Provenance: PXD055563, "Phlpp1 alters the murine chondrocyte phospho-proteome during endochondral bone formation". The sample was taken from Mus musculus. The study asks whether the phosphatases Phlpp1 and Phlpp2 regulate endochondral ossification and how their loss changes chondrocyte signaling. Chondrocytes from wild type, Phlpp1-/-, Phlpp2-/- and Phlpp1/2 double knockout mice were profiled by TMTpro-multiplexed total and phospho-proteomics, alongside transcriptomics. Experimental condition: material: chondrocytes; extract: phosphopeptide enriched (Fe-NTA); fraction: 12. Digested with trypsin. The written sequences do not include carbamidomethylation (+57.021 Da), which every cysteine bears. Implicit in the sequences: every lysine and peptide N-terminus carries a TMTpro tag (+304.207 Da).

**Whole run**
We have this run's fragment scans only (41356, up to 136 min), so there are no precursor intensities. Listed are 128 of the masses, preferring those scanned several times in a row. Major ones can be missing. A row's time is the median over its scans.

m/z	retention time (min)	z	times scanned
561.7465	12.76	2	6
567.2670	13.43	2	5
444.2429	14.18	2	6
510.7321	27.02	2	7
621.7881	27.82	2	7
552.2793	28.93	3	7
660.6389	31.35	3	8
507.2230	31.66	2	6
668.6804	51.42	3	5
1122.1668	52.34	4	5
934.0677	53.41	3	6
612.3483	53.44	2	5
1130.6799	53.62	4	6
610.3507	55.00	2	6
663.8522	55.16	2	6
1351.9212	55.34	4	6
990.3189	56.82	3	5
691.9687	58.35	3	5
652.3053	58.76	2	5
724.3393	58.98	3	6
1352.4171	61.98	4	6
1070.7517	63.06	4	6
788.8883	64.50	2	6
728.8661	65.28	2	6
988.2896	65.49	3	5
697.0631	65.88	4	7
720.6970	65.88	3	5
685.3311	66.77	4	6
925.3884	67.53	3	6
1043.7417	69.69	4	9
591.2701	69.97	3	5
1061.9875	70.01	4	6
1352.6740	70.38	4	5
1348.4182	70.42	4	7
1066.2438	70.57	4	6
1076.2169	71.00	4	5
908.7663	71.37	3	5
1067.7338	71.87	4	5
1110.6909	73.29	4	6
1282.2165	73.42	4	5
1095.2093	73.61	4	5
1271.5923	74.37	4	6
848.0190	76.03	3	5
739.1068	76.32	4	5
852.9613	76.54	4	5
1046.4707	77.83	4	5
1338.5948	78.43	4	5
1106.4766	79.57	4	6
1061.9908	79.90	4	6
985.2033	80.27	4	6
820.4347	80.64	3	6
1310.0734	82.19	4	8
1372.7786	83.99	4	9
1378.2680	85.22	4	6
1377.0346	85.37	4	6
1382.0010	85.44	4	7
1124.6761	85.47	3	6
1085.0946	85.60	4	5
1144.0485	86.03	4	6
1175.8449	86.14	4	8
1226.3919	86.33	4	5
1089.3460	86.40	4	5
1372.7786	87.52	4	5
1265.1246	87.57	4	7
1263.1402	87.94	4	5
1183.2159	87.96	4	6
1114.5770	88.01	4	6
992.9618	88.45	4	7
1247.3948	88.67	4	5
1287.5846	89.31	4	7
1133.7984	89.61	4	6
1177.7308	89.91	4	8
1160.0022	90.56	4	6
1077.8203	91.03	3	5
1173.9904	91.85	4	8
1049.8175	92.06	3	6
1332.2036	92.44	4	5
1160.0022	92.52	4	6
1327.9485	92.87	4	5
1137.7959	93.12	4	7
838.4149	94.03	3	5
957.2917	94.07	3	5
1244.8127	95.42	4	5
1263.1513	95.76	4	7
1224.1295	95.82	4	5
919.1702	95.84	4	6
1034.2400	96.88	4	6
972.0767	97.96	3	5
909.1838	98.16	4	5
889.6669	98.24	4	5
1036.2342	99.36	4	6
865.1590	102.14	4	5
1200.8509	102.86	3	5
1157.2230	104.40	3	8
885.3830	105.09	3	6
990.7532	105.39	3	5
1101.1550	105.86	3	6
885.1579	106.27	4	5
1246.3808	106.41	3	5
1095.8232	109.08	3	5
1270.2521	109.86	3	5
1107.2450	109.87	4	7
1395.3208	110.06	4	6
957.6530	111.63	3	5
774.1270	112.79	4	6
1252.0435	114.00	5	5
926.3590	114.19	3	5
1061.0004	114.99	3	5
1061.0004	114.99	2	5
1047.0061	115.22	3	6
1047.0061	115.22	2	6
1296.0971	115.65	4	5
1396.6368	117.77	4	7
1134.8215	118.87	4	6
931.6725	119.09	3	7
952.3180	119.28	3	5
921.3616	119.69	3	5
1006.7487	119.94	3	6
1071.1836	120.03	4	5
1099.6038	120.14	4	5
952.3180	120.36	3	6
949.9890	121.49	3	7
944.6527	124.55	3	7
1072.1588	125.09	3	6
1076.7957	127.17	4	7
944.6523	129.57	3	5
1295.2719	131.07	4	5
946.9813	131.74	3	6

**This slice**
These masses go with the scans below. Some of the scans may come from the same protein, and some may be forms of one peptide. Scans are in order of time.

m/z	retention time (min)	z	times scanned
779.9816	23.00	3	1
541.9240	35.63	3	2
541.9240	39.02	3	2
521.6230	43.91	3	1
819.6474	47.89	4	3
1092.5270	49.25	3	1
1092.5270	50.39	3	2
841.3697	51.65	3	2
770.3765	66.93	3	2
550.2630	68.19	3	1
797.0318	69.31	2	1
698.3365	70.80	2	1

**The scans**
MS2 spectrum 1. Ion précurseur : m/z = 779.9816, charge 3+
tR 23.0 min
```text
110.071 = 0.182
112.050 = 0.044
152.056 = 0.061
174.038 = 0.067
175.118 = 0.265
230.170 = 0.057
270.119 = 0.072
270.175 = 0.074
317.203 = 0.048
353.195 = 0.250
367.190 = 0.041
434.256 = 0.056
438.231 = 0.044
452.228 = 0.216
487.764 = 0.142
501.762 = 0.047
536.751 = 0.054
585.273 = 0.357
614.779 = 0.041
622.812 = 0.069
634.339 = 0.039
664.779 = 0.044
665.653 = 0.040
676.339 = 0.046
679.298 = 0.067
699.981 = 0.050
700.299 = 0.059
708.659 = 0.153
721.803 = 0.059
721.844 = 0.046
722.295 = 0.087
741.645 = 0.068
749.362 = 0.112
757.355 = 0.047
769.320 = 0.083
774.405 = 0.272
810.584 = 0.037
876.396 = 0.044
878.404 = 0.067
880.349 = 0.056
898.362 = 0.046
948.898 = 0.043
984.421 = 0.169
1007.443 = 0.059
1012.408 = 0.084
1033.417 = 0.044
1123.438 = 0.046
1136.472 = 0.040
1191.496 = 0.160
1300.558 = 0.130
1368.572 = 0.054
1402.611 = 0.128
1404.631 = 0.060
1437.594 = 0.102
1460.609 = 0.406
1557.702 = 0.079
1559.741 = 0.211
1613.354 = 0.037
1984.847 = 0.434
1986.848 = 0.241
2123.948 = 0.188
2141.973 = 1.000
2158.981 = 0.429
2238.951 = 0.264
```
Annotation:
- 175.118: y1
- 585.273: y5
- 700.299: y6
- 353.195: b3^2+
- 614.779: b7^2+
- 769.320: y7-98
- 898.362: y8-98
- 1012.408: y9-98
- 1368.572: y12-98
- 774.405: b4-98
- 452.228: b5-98^2+
- 501.762: b6-98^2+
- 622.812: b8-98^2+
- 1033.417: b15-98^2+
- 110.071: H immonium
Top candidate: REDS[+79.9663]EVQNES[+79.9663]DGHTDR
Posterior probability: 99%
Protein: Protein IWS1 homolog (Iws1, Q8C1D8)

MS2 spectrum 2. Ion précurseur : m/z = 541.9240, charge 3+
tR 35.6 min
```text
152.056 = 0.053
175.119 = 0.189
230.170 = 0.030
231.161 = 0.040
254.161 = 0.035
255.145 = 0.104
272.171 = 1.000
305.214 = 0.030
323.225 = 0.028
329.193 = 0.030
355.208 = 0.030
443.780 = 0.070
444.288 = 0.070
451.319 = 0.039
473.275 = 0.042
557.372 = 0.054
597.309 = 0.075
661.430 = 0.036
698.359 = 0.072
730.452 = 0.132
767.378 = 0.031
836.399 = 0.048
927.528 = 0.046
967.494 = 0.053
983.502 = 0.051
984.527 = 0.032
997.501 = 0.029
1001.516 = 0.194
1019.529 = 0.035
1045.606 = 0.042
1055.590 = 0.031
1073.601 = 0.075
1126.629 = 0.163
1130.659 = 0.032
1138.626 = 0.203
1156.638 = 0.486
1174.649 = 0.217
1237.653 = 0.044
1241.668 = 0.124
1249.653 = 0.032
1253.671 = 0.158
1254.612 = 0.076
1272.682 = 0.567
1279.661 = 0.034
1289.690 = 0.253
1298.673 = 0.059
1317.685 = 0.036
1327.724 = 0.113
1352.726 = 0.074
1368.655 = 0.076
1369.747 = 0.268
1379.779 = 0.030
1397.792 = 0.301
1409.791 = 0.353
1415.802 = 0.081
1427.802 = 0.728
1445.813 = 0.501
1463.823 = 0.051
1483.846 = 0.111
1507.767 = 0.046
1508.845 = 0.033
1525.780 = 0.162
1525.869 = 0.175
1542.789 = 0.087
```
Annotation:
- 175.119: y1
- 272.171: y2
- 231.161: b1^2+
- 661.430: b3
- 254.161: y2-18
- 255.145: y2-17
- 355.208: y3-98
- 597.309: y6-98
- 698.359: y7-98
- 557.372: b2-17
- 730.452: b4-98
- 473.275: b7-98^2+
- 1073.601: b8-98
- 1254.612: b9-98
- 305.214: whole tag
Top candidate: RLSS[+79.9663]TGGQT[+79.9663]PR
Posterior probability: 95%
Protein: Protein IWS1 homolog (Iws1, Q8C1D8)

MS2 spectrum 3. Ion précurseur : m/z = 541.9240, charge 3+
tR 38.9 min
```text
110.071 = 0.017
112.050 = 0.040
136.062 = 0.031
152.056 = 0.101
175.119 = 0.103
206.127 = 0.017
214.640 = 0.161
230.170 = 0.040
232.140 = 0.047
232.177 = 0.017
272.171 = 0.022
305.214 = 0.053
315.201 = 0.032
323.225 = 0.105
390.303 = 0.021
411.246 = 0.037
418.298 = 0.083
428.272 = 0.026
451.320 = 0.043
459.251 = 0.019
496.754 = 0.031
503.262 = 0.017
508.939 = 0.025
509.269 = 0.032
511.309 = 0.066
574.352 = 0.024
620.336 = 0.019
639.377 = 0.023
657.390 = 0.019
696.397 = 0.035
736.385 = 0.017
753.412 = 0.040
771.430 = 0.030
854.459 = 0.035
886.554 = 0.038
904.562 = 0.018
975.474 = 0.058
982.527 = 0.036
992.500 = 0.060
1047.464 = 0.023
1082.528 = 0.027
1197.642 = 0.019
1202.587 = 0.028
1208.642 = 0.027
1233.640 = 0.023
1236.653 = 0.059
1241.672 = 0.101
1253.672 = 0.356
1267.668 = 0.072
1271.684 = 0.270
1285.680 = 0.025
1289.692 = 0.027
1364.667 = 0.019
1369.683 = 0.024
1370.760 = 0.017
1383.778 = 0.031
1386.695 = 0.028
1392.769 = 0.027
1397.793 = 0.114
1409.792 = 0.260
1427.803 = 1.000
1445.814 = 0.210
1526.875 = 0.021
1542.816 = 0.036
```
Annotation:
- 175.119: y1
- 428.272: y3
- 214.640: y3^2+
- 418.298: b1
- 411.246: y3-17
- 206.127: y3-17^2+
- 511.309: y4-98
- 639.377: y5-98
- 696.397: y6-98
- 753.412: y7-98
- 854.459: y8-98
- 574.352: b3-98
- 390.303: a1
- 509.269: p-98^3+
- 305.214: whole tag
Top candidate: LSS[+79.9663]TGGQT[+79.9663]PRR
Posterior probability: 50%
Lower-ranked matches: LS[+79.9663]STGGQT[+79.9663]PRR - 45%
Too few site-determining ions to place the modification firmly.
Protein: Protein IWS1 homolog (Iws1, Q8C1D8)

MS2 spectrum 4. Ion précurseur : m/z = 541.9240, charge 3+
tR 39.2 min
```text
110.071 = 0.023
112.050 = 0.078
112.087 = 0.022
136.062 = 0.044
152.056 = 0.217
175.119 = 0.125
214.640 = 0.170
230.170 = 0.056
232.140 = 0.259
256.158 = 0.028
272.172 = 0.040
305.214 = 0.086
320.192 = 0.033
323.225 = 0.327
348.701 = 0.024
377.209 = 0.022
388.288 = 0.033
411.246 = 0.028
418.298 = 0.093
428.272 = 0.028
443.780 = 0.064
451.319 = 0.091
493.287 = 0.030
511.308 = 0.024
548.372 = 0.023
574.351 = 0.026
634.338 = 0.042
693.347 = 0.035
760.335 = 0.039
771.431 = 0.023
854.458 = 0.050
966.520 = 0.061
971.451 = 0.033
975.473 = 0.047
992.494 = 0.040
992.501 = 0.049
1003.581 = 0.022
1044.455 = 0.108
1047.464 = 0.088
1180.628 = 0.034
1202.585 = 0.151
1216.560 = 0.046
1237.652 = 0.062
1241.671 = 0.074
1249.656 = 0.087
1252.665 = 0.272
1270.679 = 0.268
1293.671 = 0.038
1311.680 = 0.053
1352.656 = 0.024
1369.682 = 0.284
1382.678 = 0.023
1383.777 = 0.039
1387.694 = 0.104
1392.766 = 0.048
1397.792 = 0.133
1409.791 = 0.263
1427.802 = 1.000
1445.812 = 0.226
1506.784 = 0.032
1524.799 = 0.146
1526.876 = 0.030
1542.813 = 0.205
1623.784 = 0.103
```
Annotation:
- 175.119: y1
- 428.272: y3
- 214.640: y3^2+
- 418.298: b1
- 411.246: y3-17
- 511.308: y4-98
- 256.158: y4-98^2+
- 320.192: y5-98^2+
- 348.701: y6-98^2+
- 377.209: y7-98^2+
- 854.458: y8-98
- 574.351: b3-98
- 112.087: R-17 immonium
- 305.214: whole tag
Top candidate: LSS[+79.9663]TGGQT[+79.9663]PRR
Posterior probability: 50%
Lower-ranked matches: LS[+79.9663]STGGQT[+79.9663]PRR - 40%
Too few site-determining ions to place the modification firmly.
Protein: Protein IWS1 homolog (Iws1, Q8C1D8)

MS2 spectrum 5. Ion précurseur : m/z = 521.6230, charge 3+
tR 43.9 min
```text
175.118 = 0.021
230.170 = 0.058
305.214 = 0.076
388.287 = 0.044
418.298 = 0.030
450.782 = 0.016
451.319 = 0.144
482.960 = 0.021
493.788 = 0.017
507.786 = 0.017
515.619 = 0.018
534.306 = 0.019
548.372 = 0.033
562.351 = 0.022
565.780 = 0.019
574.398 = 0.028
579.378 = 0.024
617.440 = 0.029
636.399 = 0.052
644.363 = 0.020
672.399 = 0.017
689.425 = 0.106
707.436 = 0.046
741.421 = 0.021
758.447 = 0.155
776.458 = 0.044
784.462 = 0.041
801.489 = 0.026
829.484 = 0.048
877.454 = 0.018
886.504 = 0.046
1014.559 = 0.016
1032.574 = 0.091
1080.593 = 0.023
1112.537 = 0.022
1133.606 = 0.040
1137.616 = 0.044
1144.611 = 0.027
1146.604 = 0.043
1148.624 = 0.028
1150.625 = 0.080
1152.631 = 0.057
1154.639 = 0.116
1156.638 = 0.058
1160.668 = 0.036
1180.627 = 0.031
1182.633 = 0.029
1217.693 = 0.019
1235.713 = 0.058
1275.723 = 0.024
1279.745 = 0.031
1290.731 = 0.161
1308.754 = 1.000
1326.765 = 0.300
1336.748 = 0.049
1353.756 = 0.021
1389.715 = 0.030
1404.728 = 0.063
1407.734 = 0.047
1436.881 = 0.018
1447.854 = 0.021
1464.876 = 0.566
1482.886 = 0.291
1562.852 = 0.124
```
Annotation:
- 451.319: y1
- 579.378: y2
- 636.399: y3
- 707.436: y4
- 418.298: b1
- 574.398: b2
- 689.425: b3
- 1112.537: b7
- 562.351: y2-17
- 776.458: y5-98
- 672.399: b3-17
- 758.447: b4-98
- 829.484: b5-98
- 886.504: b6-98
- 1014.559: b7-98
- 507.786: b7-98^2+
- 515.619: p-18^3+
- 1562.852: p
- 305.214: whole tag
Top candidate: IRDS[+79.9663]AGQK
Posterior probability: 99%
Protein: 6-phosphogluconate dehydrogenase, decarboxylating (Pgd, Q9DCD0)

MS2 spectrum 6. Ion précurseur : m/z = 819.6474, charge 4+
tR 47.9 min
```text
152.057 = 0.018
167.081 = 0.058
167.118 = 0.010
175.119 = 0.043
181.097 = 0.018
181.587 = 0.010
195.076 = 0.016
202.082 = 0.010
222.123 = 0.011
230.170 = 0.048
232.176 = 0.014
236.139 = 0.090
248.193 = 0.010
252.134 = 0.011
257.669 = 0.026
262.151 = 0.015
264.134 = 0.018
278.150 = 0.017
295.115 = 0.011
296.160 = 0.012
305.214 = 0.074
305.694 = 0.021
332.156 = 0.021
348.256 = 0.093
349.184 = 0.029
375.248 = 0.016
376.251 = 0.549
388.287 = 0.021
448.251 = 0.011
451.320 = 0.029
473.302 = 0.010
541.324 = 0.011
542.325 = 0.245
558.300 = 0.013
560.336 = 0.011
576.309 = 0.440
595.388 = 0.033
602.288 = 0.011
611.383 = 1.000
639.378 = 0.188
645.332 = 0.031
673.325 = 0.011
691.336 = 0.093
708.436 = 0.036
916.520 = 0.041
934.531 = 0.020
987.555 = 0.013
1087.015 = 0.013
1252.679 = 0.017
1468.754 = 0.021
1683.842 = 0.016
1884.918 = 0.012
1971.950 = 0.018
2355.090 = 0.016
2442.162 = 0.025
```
Annotation:
- 175.119: y1
- 262.151: y2
- 349.184: y3
- 448.251: y4
- 576.309: y6
- 691.336: y7
- 1252.679: y9
- 1468.754: y11
- 1683.842: y13
- 1884.918: y15
- 1971.950: y16
- 1087.015: y18^2+
- 2442.162: y21
- 376.251: b1
- 473.302: b2
- 332.156: y3-17
- 558.300: y6-18
- 673.325: y7-18
- 542.325: b3-98
- 639.378: b4-98
- 934.531: b7-98
- 348.256: a1
- 202.082: internal SN
- 278.150: internal PPT-18
- 296.160: internal PPT
- 305.214: whole tag
Top candidate: APS[+79.9663]PPPTASNSSNSQSEKEDGAVSSR
Posterior probability: 85%
Lower-ranked matches: APSPPPT[+79.9663]ASNSSNSQSEKEDGAVSSR - 10%
Too few site-determining ions to place the modification firmly.
Protein: Mesoderm induction early response protein 1 (Mier1, Q5UAK0)

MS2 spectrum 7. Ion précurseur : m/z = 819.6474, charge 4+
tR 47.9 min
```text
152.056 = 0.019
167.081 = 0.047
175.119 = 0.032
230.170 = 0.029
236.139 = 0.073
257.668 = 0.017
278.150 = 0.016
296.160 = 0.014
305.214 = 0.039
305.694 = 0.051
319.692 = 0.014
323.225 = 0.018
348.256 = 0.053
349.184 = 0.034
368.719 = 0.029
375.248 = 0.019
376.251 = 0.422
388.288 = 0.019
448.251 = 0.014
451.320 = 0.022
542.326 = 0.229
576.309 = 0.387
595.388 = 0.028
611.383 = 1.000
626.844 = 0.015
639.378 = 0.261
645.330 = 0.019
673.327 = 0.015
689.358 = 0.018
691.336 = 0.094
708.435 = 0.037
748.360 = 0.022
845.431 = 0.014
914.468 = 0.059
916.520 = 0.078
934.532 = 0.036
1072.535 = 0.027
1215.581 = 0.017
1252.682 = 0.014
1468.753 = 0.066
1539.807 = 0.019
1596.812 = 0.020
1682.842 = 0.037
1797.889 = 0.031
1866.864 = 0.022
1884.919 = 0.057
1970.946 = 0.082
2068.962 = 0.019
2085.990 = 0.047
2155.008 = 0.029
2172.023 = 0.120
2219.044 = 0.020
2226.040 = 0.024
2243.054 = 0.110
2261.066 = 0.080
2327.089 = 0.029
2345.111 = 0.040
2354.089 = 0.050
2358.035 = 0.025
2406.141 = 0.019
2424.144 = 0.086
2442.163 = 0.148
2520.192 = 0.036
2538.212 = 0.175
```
The same precursor as scan 6 and at about the same time. Shared peaks include scan 6's y3, y4, y6, y7, y9, y11, y15 and y21.
Annotation:
- 175.119: y1
- 349.184: y3
- 448.251: y4
- 576.309: y6
- 691.336: y7
- 1252.682: y9
- 626.844: y9^2+
- 1468.753: y11
- 1596.812: y12
- 1797.889: y14
- 1884.919: y15
- 2085.990: y17
- 2345.111: y20
- 2442.163: y21
- 376.251: b1
- 673.327: y7-18
- 2068.962: y17-17
- 2155.008: y18-18
- 2226.040: y19-18
- 2327.089: y20-18
- 2424.144: y21-18
- 542.326: b3-98
- 639.378: b4-98
- 934.532: b7-98
- 348.256: a1
- 278.150: internal PPT-18
- 296.160: internal PPT
- 305.214: whole tag
Top candidate: APS[+79.9663]PPPTASNSSNSQSEKEDGAVSSR
Posterior probability: 99%
Protein: Mesoderm induction early response protein 1 (Mier1, Q5UAK0)

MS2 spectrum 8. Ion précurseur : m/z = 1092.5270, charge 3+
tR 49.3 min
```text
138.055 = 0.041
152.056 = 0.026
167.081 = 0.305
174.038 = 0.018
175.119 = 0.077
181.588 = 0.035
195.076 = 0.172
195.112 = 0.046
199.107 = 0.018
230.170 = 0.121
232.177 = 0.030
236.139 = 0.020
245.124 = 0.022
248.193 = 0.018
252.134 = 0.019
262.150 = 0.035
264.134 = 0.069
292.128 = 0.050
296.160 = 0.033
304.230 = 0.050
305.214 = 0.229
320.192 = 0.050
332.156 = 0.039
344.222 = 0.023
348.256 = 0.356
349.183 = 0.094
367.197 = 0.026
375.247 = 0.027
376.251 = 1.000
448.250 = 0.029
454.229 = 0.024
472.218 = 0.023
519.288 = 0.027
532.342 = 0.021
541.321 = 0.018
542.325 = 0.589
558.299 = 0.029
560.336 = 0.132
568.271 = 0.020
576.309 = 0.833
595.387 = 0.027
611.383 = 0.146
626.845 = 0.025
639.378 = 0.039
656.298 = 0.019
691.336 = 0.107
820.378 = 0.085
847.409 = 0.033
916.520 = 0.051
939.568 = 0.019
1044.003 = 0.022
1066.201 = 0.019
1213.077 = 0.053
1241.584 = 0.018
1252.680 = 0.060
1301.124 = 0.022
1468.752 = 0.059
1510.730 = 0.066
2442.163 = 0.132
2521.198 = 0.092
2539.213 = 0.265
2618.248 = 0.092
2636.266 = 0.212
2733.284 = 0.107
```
The same neutral mass as scan 6, in a different charge state. The peaks in common include that scan's y2, y3, y4, y6, y7, y9, y11 and y21.
Annotation:
- 175.119: y1
- 262.150: y2
- 349.183: y3
- 448.250: y4
- 519.288: y5
- 576.309: y6
- 691.336: y7
- 820.378: y8
- 1252.680: y9
- 626.845: y9^2+
- 1468.752: y11
- 2442.163: y21
- 2539.213: y22
- 2636.266: y23
- 376.251: b1
- 245.124: y2-17
- 332.156: y3-17
- 558.299: y6-18
- 1213.077: y21-17^2+
- 2521.198: y22-18
- 2618.248: y23-18
- 542.325: b3-98
- 639.378: b4-98
- 348.256: a1
- 195.112: internal PP
- 199.107: internal PT
- 296.160: internal PPT
- 367.197: internal PPTA
- 454.229: internal PPTAS
- 568.271: internal PPTASN
- 305.214: whole tag
Top candidate: APS[+79.9663]PPPTASNSSNSQSEKEDGAVSSR
Posterior probability: 95%
Protein: Mesoderm induction early response protein 1 (Mier1, Q5UAK0)

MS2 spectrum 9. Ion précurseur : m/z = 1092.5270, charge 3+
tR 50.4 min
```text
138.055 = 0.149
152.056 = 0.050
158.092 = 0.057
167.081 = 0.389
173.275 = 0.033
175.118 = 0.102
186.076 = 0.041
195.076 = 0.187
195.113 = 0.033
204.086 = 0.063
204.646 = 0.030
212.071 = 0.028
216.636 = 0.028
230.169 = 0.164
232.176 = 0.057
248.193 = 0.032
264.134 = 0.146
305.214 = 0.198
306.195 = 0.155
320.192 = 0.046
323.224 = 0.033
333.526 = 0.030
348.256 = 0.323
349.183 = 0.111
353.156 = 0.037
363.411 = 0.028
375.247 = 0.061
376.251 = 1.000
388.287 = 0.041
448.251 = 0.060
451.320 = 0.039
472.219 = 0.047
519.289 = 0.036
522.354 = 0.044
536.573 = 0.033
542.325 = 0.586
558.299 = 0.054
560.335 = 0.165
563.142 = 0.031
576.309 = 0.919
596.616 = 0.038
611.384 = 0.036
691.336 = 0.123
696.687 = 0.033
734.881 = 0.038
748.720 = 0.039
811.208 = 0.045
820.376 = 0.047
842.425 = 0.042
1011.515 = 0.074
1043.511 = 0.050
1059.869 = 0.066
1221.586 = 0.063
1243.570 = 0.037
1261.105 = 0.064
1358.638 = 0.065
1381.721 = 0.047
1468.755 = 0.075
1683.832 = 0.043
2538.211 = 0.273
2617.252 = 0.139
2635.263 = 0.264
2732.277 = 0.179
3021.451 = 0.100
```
Annotation:
- 175.118: y1
- 349.183: y3
- 448.251: y4
- 519.289: y5
- 576.309: y6
- 691.336: y7
- 820.376: y8
- 1381.721: y10
- 1468.755: y11
- 734.881: y11^2+
- 1683.832: y13
- 842.425: y13^2+
- 1221.586: y21^2+
- 376.251: b1
- 158.092: y1-17
- 558.299: y6-18
- 1261.105: y22-18^2+
- 542.325: b3-98
- 348.256: a1
- 1059.869: p-98^3+
- 195.113: internal PP
- 305.214: whole tag
Top candidate: APS[+79.9663]PPPTASNSSNSQSEKEDGAVSSR
Posterior probability: 45%
Lower-ranked matches: APSPPPTAS[+79.9663]NSSNSQSEKEDGAVSSR - 20%; APSPPPT[+79.9663]ASNSSNSQSEKEDGAVSSR - 20%; APSPPPTASNS[+79.9663]SNSQSEKEDGAVSSR - 5%
Too few site-determining ions to place the modification firmly.
Protein: Mesoderm induction early response protein 1 (Mier1, Q5UAK0)

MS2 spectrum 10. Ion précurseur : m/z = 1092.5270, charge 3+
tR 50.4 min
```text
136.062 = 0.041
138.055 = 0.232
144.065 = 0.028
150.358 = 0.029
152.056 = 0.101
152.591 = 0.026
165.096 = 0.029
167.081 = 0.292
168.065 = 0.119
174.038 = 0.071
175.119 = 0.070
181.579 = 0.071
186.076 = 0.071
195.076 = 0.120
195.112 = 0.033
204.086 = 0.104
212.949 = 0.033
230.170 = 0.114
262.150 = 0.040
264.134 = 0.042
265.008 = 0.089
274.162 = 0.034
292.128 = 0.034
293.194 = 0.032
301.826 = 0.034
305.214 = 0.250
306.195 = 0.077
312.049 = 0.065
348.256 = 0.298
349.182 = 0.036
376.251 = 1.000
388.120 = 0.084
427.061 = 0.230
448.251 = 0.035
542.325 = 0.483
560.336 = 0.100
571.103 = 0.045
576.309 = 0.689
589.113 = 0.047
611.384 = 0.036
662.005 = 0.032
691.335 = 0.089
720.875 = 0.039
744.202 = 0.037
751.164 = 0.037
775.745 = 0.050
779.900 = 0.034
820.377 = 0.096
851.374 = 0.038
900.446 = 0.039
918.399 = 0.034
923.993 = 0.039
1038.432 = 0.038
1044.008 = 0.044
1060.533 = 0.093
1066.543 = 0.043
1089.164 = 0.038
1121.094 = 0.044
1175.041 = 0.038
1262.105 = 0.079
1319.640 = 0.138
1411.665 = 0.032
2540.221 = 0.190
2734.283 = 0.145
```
Annotation:
- 175.119: y1
- 262.150: y2
- 349.182: y3
- 448.251: y4
- 576.309: y6
- 691.335: y7
- 820.377: y8
- 376.251: b1
- 560.336: b3
- 542.325: b3-18
- 348.256: a1
- 195.112: internal PP
- 305.214: whole tag
Top candidate: APSPPPTASNSSNSQS[+79.9663]EKEDGAVSSR
Posterior probability: 20%
Lower-ranked matches: APSPPPTASNSSNS[+79.9663]QSEKEDGAVSSR - 15%; APSPPPTAS[+79.9663]NSSNSQSEKEDGAVSSR - 10%; APSPPPTASNSS[+79.9663]NSQSEKEDGAVSSR - 10%
Too few site-determining ions to place the modification firmly.
Protein: Mesoderm induction early response protein 1 (Mier1, Q5UAK0), if the peptide is right

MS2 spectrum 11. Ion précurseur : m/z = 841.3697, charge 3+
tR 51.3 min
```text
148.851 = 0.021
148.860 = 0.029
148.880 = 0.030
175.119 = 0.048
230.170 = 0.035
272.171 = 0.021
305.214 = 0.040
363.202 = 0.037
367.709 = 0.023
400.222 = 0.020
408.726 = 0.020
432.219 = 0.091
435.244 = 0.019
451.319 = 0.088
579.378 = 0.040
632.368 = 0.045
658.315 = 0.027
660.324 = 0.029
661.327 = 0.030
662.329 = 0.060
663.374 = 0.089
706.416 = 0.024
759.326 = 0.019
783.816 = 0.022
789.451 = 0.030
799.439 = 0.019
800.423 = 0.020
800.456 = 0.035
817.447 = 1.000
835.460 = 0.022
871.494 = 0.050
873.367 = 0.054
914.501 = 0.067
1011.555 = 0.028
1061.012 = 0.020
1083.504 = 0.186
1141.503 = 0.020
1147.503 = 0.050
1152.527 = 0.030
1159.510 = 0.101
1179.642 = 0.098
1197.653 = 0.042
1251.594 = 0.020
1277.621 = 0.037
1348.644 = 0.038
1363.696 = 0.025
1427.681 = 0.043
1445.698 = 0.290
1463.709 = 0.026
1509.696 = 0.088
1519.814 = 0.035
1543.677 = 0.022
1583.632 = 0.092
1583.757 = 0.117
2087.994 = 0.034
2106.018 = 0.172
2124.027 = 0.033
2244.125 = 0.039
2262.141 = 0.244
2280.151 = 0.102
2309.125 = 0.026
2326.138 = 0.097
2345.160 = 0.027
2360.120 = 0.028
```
Annotation:
- 175.119: y1
- 432.219: y3
- 1147.503: y9
- 663.374: b3
- 367.709: b4^2+
- 759.326: y6-64
- 873.367: y7-64
- 1083.504: y9-64
- 1509.696: y13-98
- 1543.677: y13-64
- 817.447: b5-98
- 914.501: b6-98
- 1011.555: b7-98
- 1277.621: b9-98
- 305.214: whole tag
Top candidate: SRDAT[+79.9663]PPVS[+79.9663]PINM[+15.9949]EDQER
Posterior probability: 90%
Protein: Transcription factor JunB (Junb, P09450)

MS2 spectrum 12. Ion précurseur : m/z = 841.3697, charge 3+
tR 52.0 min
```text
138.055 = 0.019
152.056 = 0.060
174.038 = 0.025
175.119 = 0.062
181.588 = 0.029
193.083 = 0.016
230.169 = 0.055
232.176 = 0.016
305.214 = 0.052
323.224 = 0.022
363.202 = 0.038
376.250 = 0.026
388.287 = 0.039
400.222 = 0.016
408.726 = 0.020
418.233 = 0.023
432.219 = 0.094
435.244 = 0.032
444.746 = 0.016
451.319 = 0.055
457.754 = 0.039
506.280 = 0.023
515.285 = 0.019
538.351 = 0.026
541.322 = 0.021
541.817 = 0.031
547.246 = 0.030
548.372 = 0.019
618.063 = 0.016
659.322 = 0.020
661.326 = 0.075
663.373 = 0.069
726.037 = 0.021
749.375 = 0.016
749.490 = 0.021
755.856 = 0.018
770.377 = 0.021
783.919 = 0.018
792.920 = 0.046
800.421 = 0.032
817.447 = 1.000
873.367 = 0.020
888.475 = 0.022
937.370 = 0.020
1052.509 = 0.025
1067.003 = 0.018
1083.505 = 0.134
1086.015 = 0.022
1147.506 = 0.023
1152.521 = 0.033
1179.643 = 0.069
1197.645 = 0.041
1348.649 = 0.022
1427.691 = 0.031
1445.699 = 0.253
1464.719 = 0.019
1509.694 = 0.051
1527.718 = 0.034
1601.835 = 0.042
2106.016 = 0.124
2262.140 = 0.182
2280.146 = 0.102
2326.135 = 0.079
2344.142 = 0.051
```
Same precursor as scan 11. Recurring here: that scan's b3, y1, y3 and y9.
Annotation:
- 175.119: y1
- 432.219: y3
- 547.246: y4
- 937.370: y7
- 1147.506: y9
- 663.373: b3
- 873.367: y7-64
- 1083.505: y9-64
- 1509.694: y13-98
- 817.447: b5-98
- 457.754: b6-98^2+
- 506.280: b7-98^2+
- 305.214: whole tag
Top candidate: SRDAT[+79.9663]PPVS[+79.9663]PINM[+15.9949]EDQER
Posterior probability: 99%
Protein: Transcription factor JunB (Junb, P09450)

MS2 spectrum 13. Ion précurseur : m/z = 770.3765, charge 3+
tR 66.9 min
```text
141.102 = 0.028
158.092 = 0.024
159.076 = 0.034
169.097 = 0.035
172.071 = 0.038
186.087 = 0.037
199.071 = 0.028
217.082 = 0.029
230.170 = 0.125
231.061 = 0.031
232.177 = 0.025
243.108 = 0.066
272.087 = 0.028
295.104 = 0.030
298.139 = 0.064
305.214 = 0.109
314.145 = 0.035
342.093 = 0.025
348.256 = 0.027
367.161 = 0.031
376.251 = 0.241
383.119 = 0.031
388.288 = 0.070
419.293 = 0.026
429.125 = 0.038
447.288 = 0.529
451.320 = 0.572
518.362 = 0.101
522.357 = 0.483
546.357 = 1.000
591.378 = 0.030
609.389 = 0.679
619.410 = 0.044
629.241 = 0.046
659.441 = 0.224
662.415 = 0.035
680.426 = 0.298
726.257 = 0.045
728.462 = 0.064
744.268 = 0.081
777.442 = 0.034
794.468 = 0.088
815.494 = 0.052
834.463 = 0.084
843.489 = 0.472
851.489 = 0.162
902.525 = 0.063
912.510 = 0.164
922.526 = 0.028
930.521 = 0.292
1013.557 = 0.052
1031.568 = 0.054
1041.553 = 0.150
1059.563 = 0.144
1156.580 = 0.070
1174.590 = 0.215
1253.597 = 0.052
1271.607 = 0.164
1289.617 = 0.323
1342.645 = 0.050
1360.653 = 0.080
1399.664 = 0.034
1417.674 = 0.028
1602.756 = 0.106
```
Annotation:
- 451.320: y1
- 522.357: y2
- 609.389: y3
- 680.426: y4
- 794.468: y5
- 851.489: y6
- 922.526: y7
- 376.251: b1
- 447.288: b2
- 546.357: b3
- 659.441: b4
- 591.378: y3-18
- 662.415: y4-18
- 777.442: y5-17
- 834.463: y6-17
- 728.462: b5-98
- 843.489: b6-98
- 930.521: b7-98
- 1059.563: b8-98
- 1174.590: b9-98
- 1289.617: b10-98
- 1360.653: b11-98
- 1417.674: b12-98
- 1602.756: b14-98
- 348.256: a1
- 419.293: a2
- 518.362: a3
- 158.092: internal NA-28
- 159.076: internal AS
- 172.071: internal GN
- 186.087: internal NA
- 199.071: internal SE-18
- 217.082: internal SE
- 231.061: internal DD
- 243.108: internal AGN
- 314.145: internal AGNA
- 305.214: whole tag
Top candidate: AAVLS[+79.9663]DSEDDAGNASAK
Posterior probability: 90%
Lower-ranked matches: AAVLSDS[+79.9663]EDDAGNASAK - 5%
Too few site-determining ions to place the modification firmly.
Protein: Protein IWS1 homolog (Iws1, Q8C1D8)

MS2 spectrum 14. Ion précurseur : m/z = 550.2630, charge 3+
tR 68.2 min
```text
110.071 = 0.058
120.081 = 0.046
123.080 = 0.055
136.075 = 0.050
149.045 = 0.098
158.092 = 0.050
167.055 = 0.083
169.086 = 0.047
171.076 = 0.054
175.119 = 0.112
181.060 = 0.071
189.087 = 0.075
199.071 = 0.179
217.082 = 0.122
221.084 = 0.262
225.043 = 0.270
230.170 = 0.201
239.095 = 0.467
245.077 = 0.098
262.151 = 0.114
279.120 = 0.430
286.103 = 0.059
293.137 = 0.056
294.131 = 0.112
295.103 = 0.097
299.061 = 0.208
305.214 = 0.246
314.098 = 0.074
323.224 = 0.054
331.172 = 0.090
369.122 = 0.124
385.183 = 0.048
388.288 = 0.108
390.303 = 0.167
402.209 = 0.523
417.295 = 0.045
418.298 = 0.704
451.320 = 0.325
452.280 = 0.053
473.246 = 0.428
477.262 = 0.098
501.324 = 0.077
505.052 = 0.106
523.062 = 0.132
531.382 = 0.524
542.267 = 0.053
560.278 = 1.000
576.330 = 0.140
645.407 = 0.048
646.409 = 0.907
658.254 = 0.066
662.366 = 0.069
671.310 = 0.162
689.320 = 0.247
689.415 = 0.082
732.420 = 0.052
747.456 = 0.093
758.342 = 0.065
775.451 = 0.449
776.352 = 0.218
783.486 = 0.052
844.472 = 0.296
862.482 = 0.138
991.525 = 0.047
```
Annotation:
- 175.119: y1
- 262.151: y2
- 658.254: y6
- 418.298: b1
- 531.382: b2
- 646.409: b3
- 775.451: b4
- 862.482: b5
- 991.525: b6
- 158.092: y1-17
- 331.172: y3-98
- 402.209: y4-98
- 473.246: y5-98
- 560.278: y6-98
- 689.320: y7-98
- 776.352: y8-98
- 844.472: b5-18
- 390.303: a1
- 747.456: a4
- 189.087: internal ES-28
- 199.071: internal ES-18
- 217.082: internal ES
- 245.077: internal DE
- 305.214: whole tag
Top candidate: LLDESESAAS[+79.9663]SR
Posterior probability: 85%
Lower-ranked matches: LLDESESAASS[+79.9663]R - 15%
Too few site-determining ions to place the modification firmly.
Protein: Mesoderm induction early response protein 1 (Mier1, Q5UAK0)

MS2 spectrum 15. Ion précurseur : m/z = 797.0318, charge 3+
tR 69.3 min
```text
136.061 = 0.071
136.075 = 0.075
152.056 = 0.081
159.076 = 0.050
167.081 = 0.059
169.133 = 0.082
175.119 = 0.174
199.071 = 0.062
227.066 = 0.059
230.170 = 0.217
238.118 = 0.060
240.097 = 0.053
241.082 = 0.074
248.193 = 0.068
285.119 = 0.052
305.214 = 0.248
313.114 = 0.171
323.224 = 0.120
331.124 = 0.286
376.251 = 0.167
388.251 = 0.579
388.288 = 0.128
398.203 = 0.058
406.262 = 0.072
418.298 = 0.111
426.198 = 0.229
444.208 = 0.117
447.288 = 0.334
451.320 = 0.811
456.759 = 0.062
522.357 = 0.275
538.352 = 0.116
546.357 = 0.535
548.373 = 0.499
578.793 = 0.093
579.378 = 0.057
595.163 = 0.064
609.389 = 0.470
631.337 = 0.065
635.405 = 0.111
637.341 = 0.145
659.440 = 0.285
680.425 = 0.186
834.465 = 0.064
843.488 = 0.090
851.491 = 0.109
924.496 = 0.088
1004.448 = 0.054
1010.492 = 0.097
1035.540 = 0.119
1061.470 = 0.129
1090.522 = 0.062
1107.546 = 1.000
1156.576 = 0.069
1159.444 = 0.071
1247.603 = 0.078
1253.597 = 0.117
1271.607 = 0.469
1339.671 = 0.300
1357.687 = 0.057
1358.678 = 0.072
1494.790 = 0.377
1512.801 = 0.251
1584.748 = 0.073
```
Relative to scan 13, this peptide measures about 79.97 Da heavier. The peaks in common include that scan's b2, b3, b4, y1, y2, y3, y4 and y6.
Annotation:
- 451.320: y1
- 522.357: y2
- 609.389: y3
- 680.425: y4
- 851.491: y6
- 376.251: b1
- 447.288: b2
- 546.357: b3
- 659.440: b4
- 834.465: y6-17
- 843.488: b6-98
- 1010.492: b7-98
- 305.214: whole tag
Top candidate: AAVLS[+79.9663]DS[+79.9663]EDDAGNASAK
Posterior probability: 99%
Protein: Protein IWS1 homolog (Iws1, Q8C1D8)

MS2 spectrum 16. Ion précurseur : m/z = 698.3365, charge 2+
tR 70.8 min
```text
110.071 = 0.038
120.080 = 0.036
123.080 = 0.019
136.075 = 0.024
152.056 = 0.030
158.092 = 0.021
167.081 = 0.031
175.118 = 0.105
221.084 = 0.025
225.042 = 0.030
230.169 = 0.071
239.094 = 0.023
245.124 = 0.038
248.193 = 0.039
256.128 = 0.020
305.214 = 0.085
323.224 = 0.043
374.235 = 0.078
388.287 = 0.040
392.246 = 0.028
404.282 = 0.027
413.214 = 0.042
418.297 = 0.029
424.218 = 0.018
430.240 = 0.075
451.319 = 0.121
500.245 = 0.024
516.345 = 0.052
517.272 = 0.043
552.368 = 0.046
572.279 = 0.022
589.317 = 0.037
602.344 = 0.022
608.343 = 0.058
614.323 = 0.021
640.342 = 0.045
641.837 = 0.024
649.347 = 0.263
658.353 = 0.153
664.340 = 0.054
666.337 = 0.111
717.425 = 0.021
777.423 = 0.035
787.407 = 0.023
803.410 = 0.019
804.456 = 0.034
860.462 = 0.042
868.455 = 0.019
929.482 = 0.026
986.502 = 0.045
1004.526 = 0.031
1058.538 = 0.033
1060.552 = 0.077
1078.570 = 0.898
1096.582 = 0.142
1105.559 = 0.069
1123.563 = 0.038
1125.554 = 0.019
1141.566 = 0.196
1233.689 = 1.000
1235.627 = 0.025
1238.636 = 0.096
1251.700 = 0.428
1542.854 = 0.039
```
Annotation:
- 175.118: y1
- 430.240: y4
- 517.272: y5
- 664.340: y6
- 777.423: y7
- 158.092: y1-17
- 245.124: y2-17
- 413.214: y4-17
- 500.245: y5-17
- 860.462: y8-64
- 868.455: b5-98
- 649.347: p-98^2+
- 666.337: p-64^2+
- 120.080: F immonium
- 305.214: whole tag
Top candidate: S[+79.9663]M[+15.9949]IFSPASR
Posterior probability: 90%
Protein: Stromal interaction molecule 2 (Stim2, P83093)

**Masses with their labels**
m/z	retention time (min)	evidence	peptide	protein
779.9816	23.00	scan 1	REDS[+79.9663]EVQNES[+79.9663]DGHTDR	Iws1
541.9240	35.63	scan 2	RLSS[+79.9663]TGGQT[+79.9663]PR	Iws1
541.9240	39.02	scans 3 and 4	LSS[+79.9663]TGGQT[+79.9663]PRR (site uncertain)	Iws1
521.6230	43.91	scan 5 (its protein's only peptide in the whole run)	IRDS[+79.9663]AGQK	Pgd (rests on one peptide)
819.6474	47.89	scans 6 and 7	APS[+79.9663]PPPTASNSSNSQSEKEDGAVSSR	Mier1
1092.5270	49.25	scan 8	APS[+79.9663]PPPTASNSSNSQSEKEDGAVSSR	Mier1
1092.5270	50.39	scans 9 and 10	APS[+79.9663]PPPTASNSSNSQSEKEDGAVSSR (site uncertain)	Mier1
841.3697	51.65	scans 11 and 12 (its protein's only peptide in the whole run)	SRDAT[+79.9663]PPVS[+79.9663]PINM[+15.9949]EDQER	Junb (rests on one peptide)
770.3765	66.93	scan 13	AAVLS[+79.9663]DSEDDAGNASAK (site uncertain)	Iws1
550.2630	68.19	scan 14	LLDESESAAS[+79.9663]SR (site uncertain)	Mier1
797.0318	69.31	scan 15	AAVLS[+79.9663]DS[+79.9663]EDDAGNASAK	Iws1
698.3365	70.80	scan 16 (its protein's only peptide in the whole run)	S[+79.9663]M[+15.9949]IFSPASR	Stim2 (rests on one peptide)

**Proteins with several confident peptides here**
- Scans 1, 2, 3, 4, 13 and 15: 4 peptides of Protein IWS1 homolog (Iws1, Q8C1D8). These scans cover residues 286-301, 339-355 and 664-675 of its 766 residues.
- Scans 6, 7, 8, 9 and 14: 2 peptides of Mesoderm induction early response protein 1 (Mier1, Q5UAK0). These scans cover residues 362-399 of its 511 residues. Scan 10 may belong here too.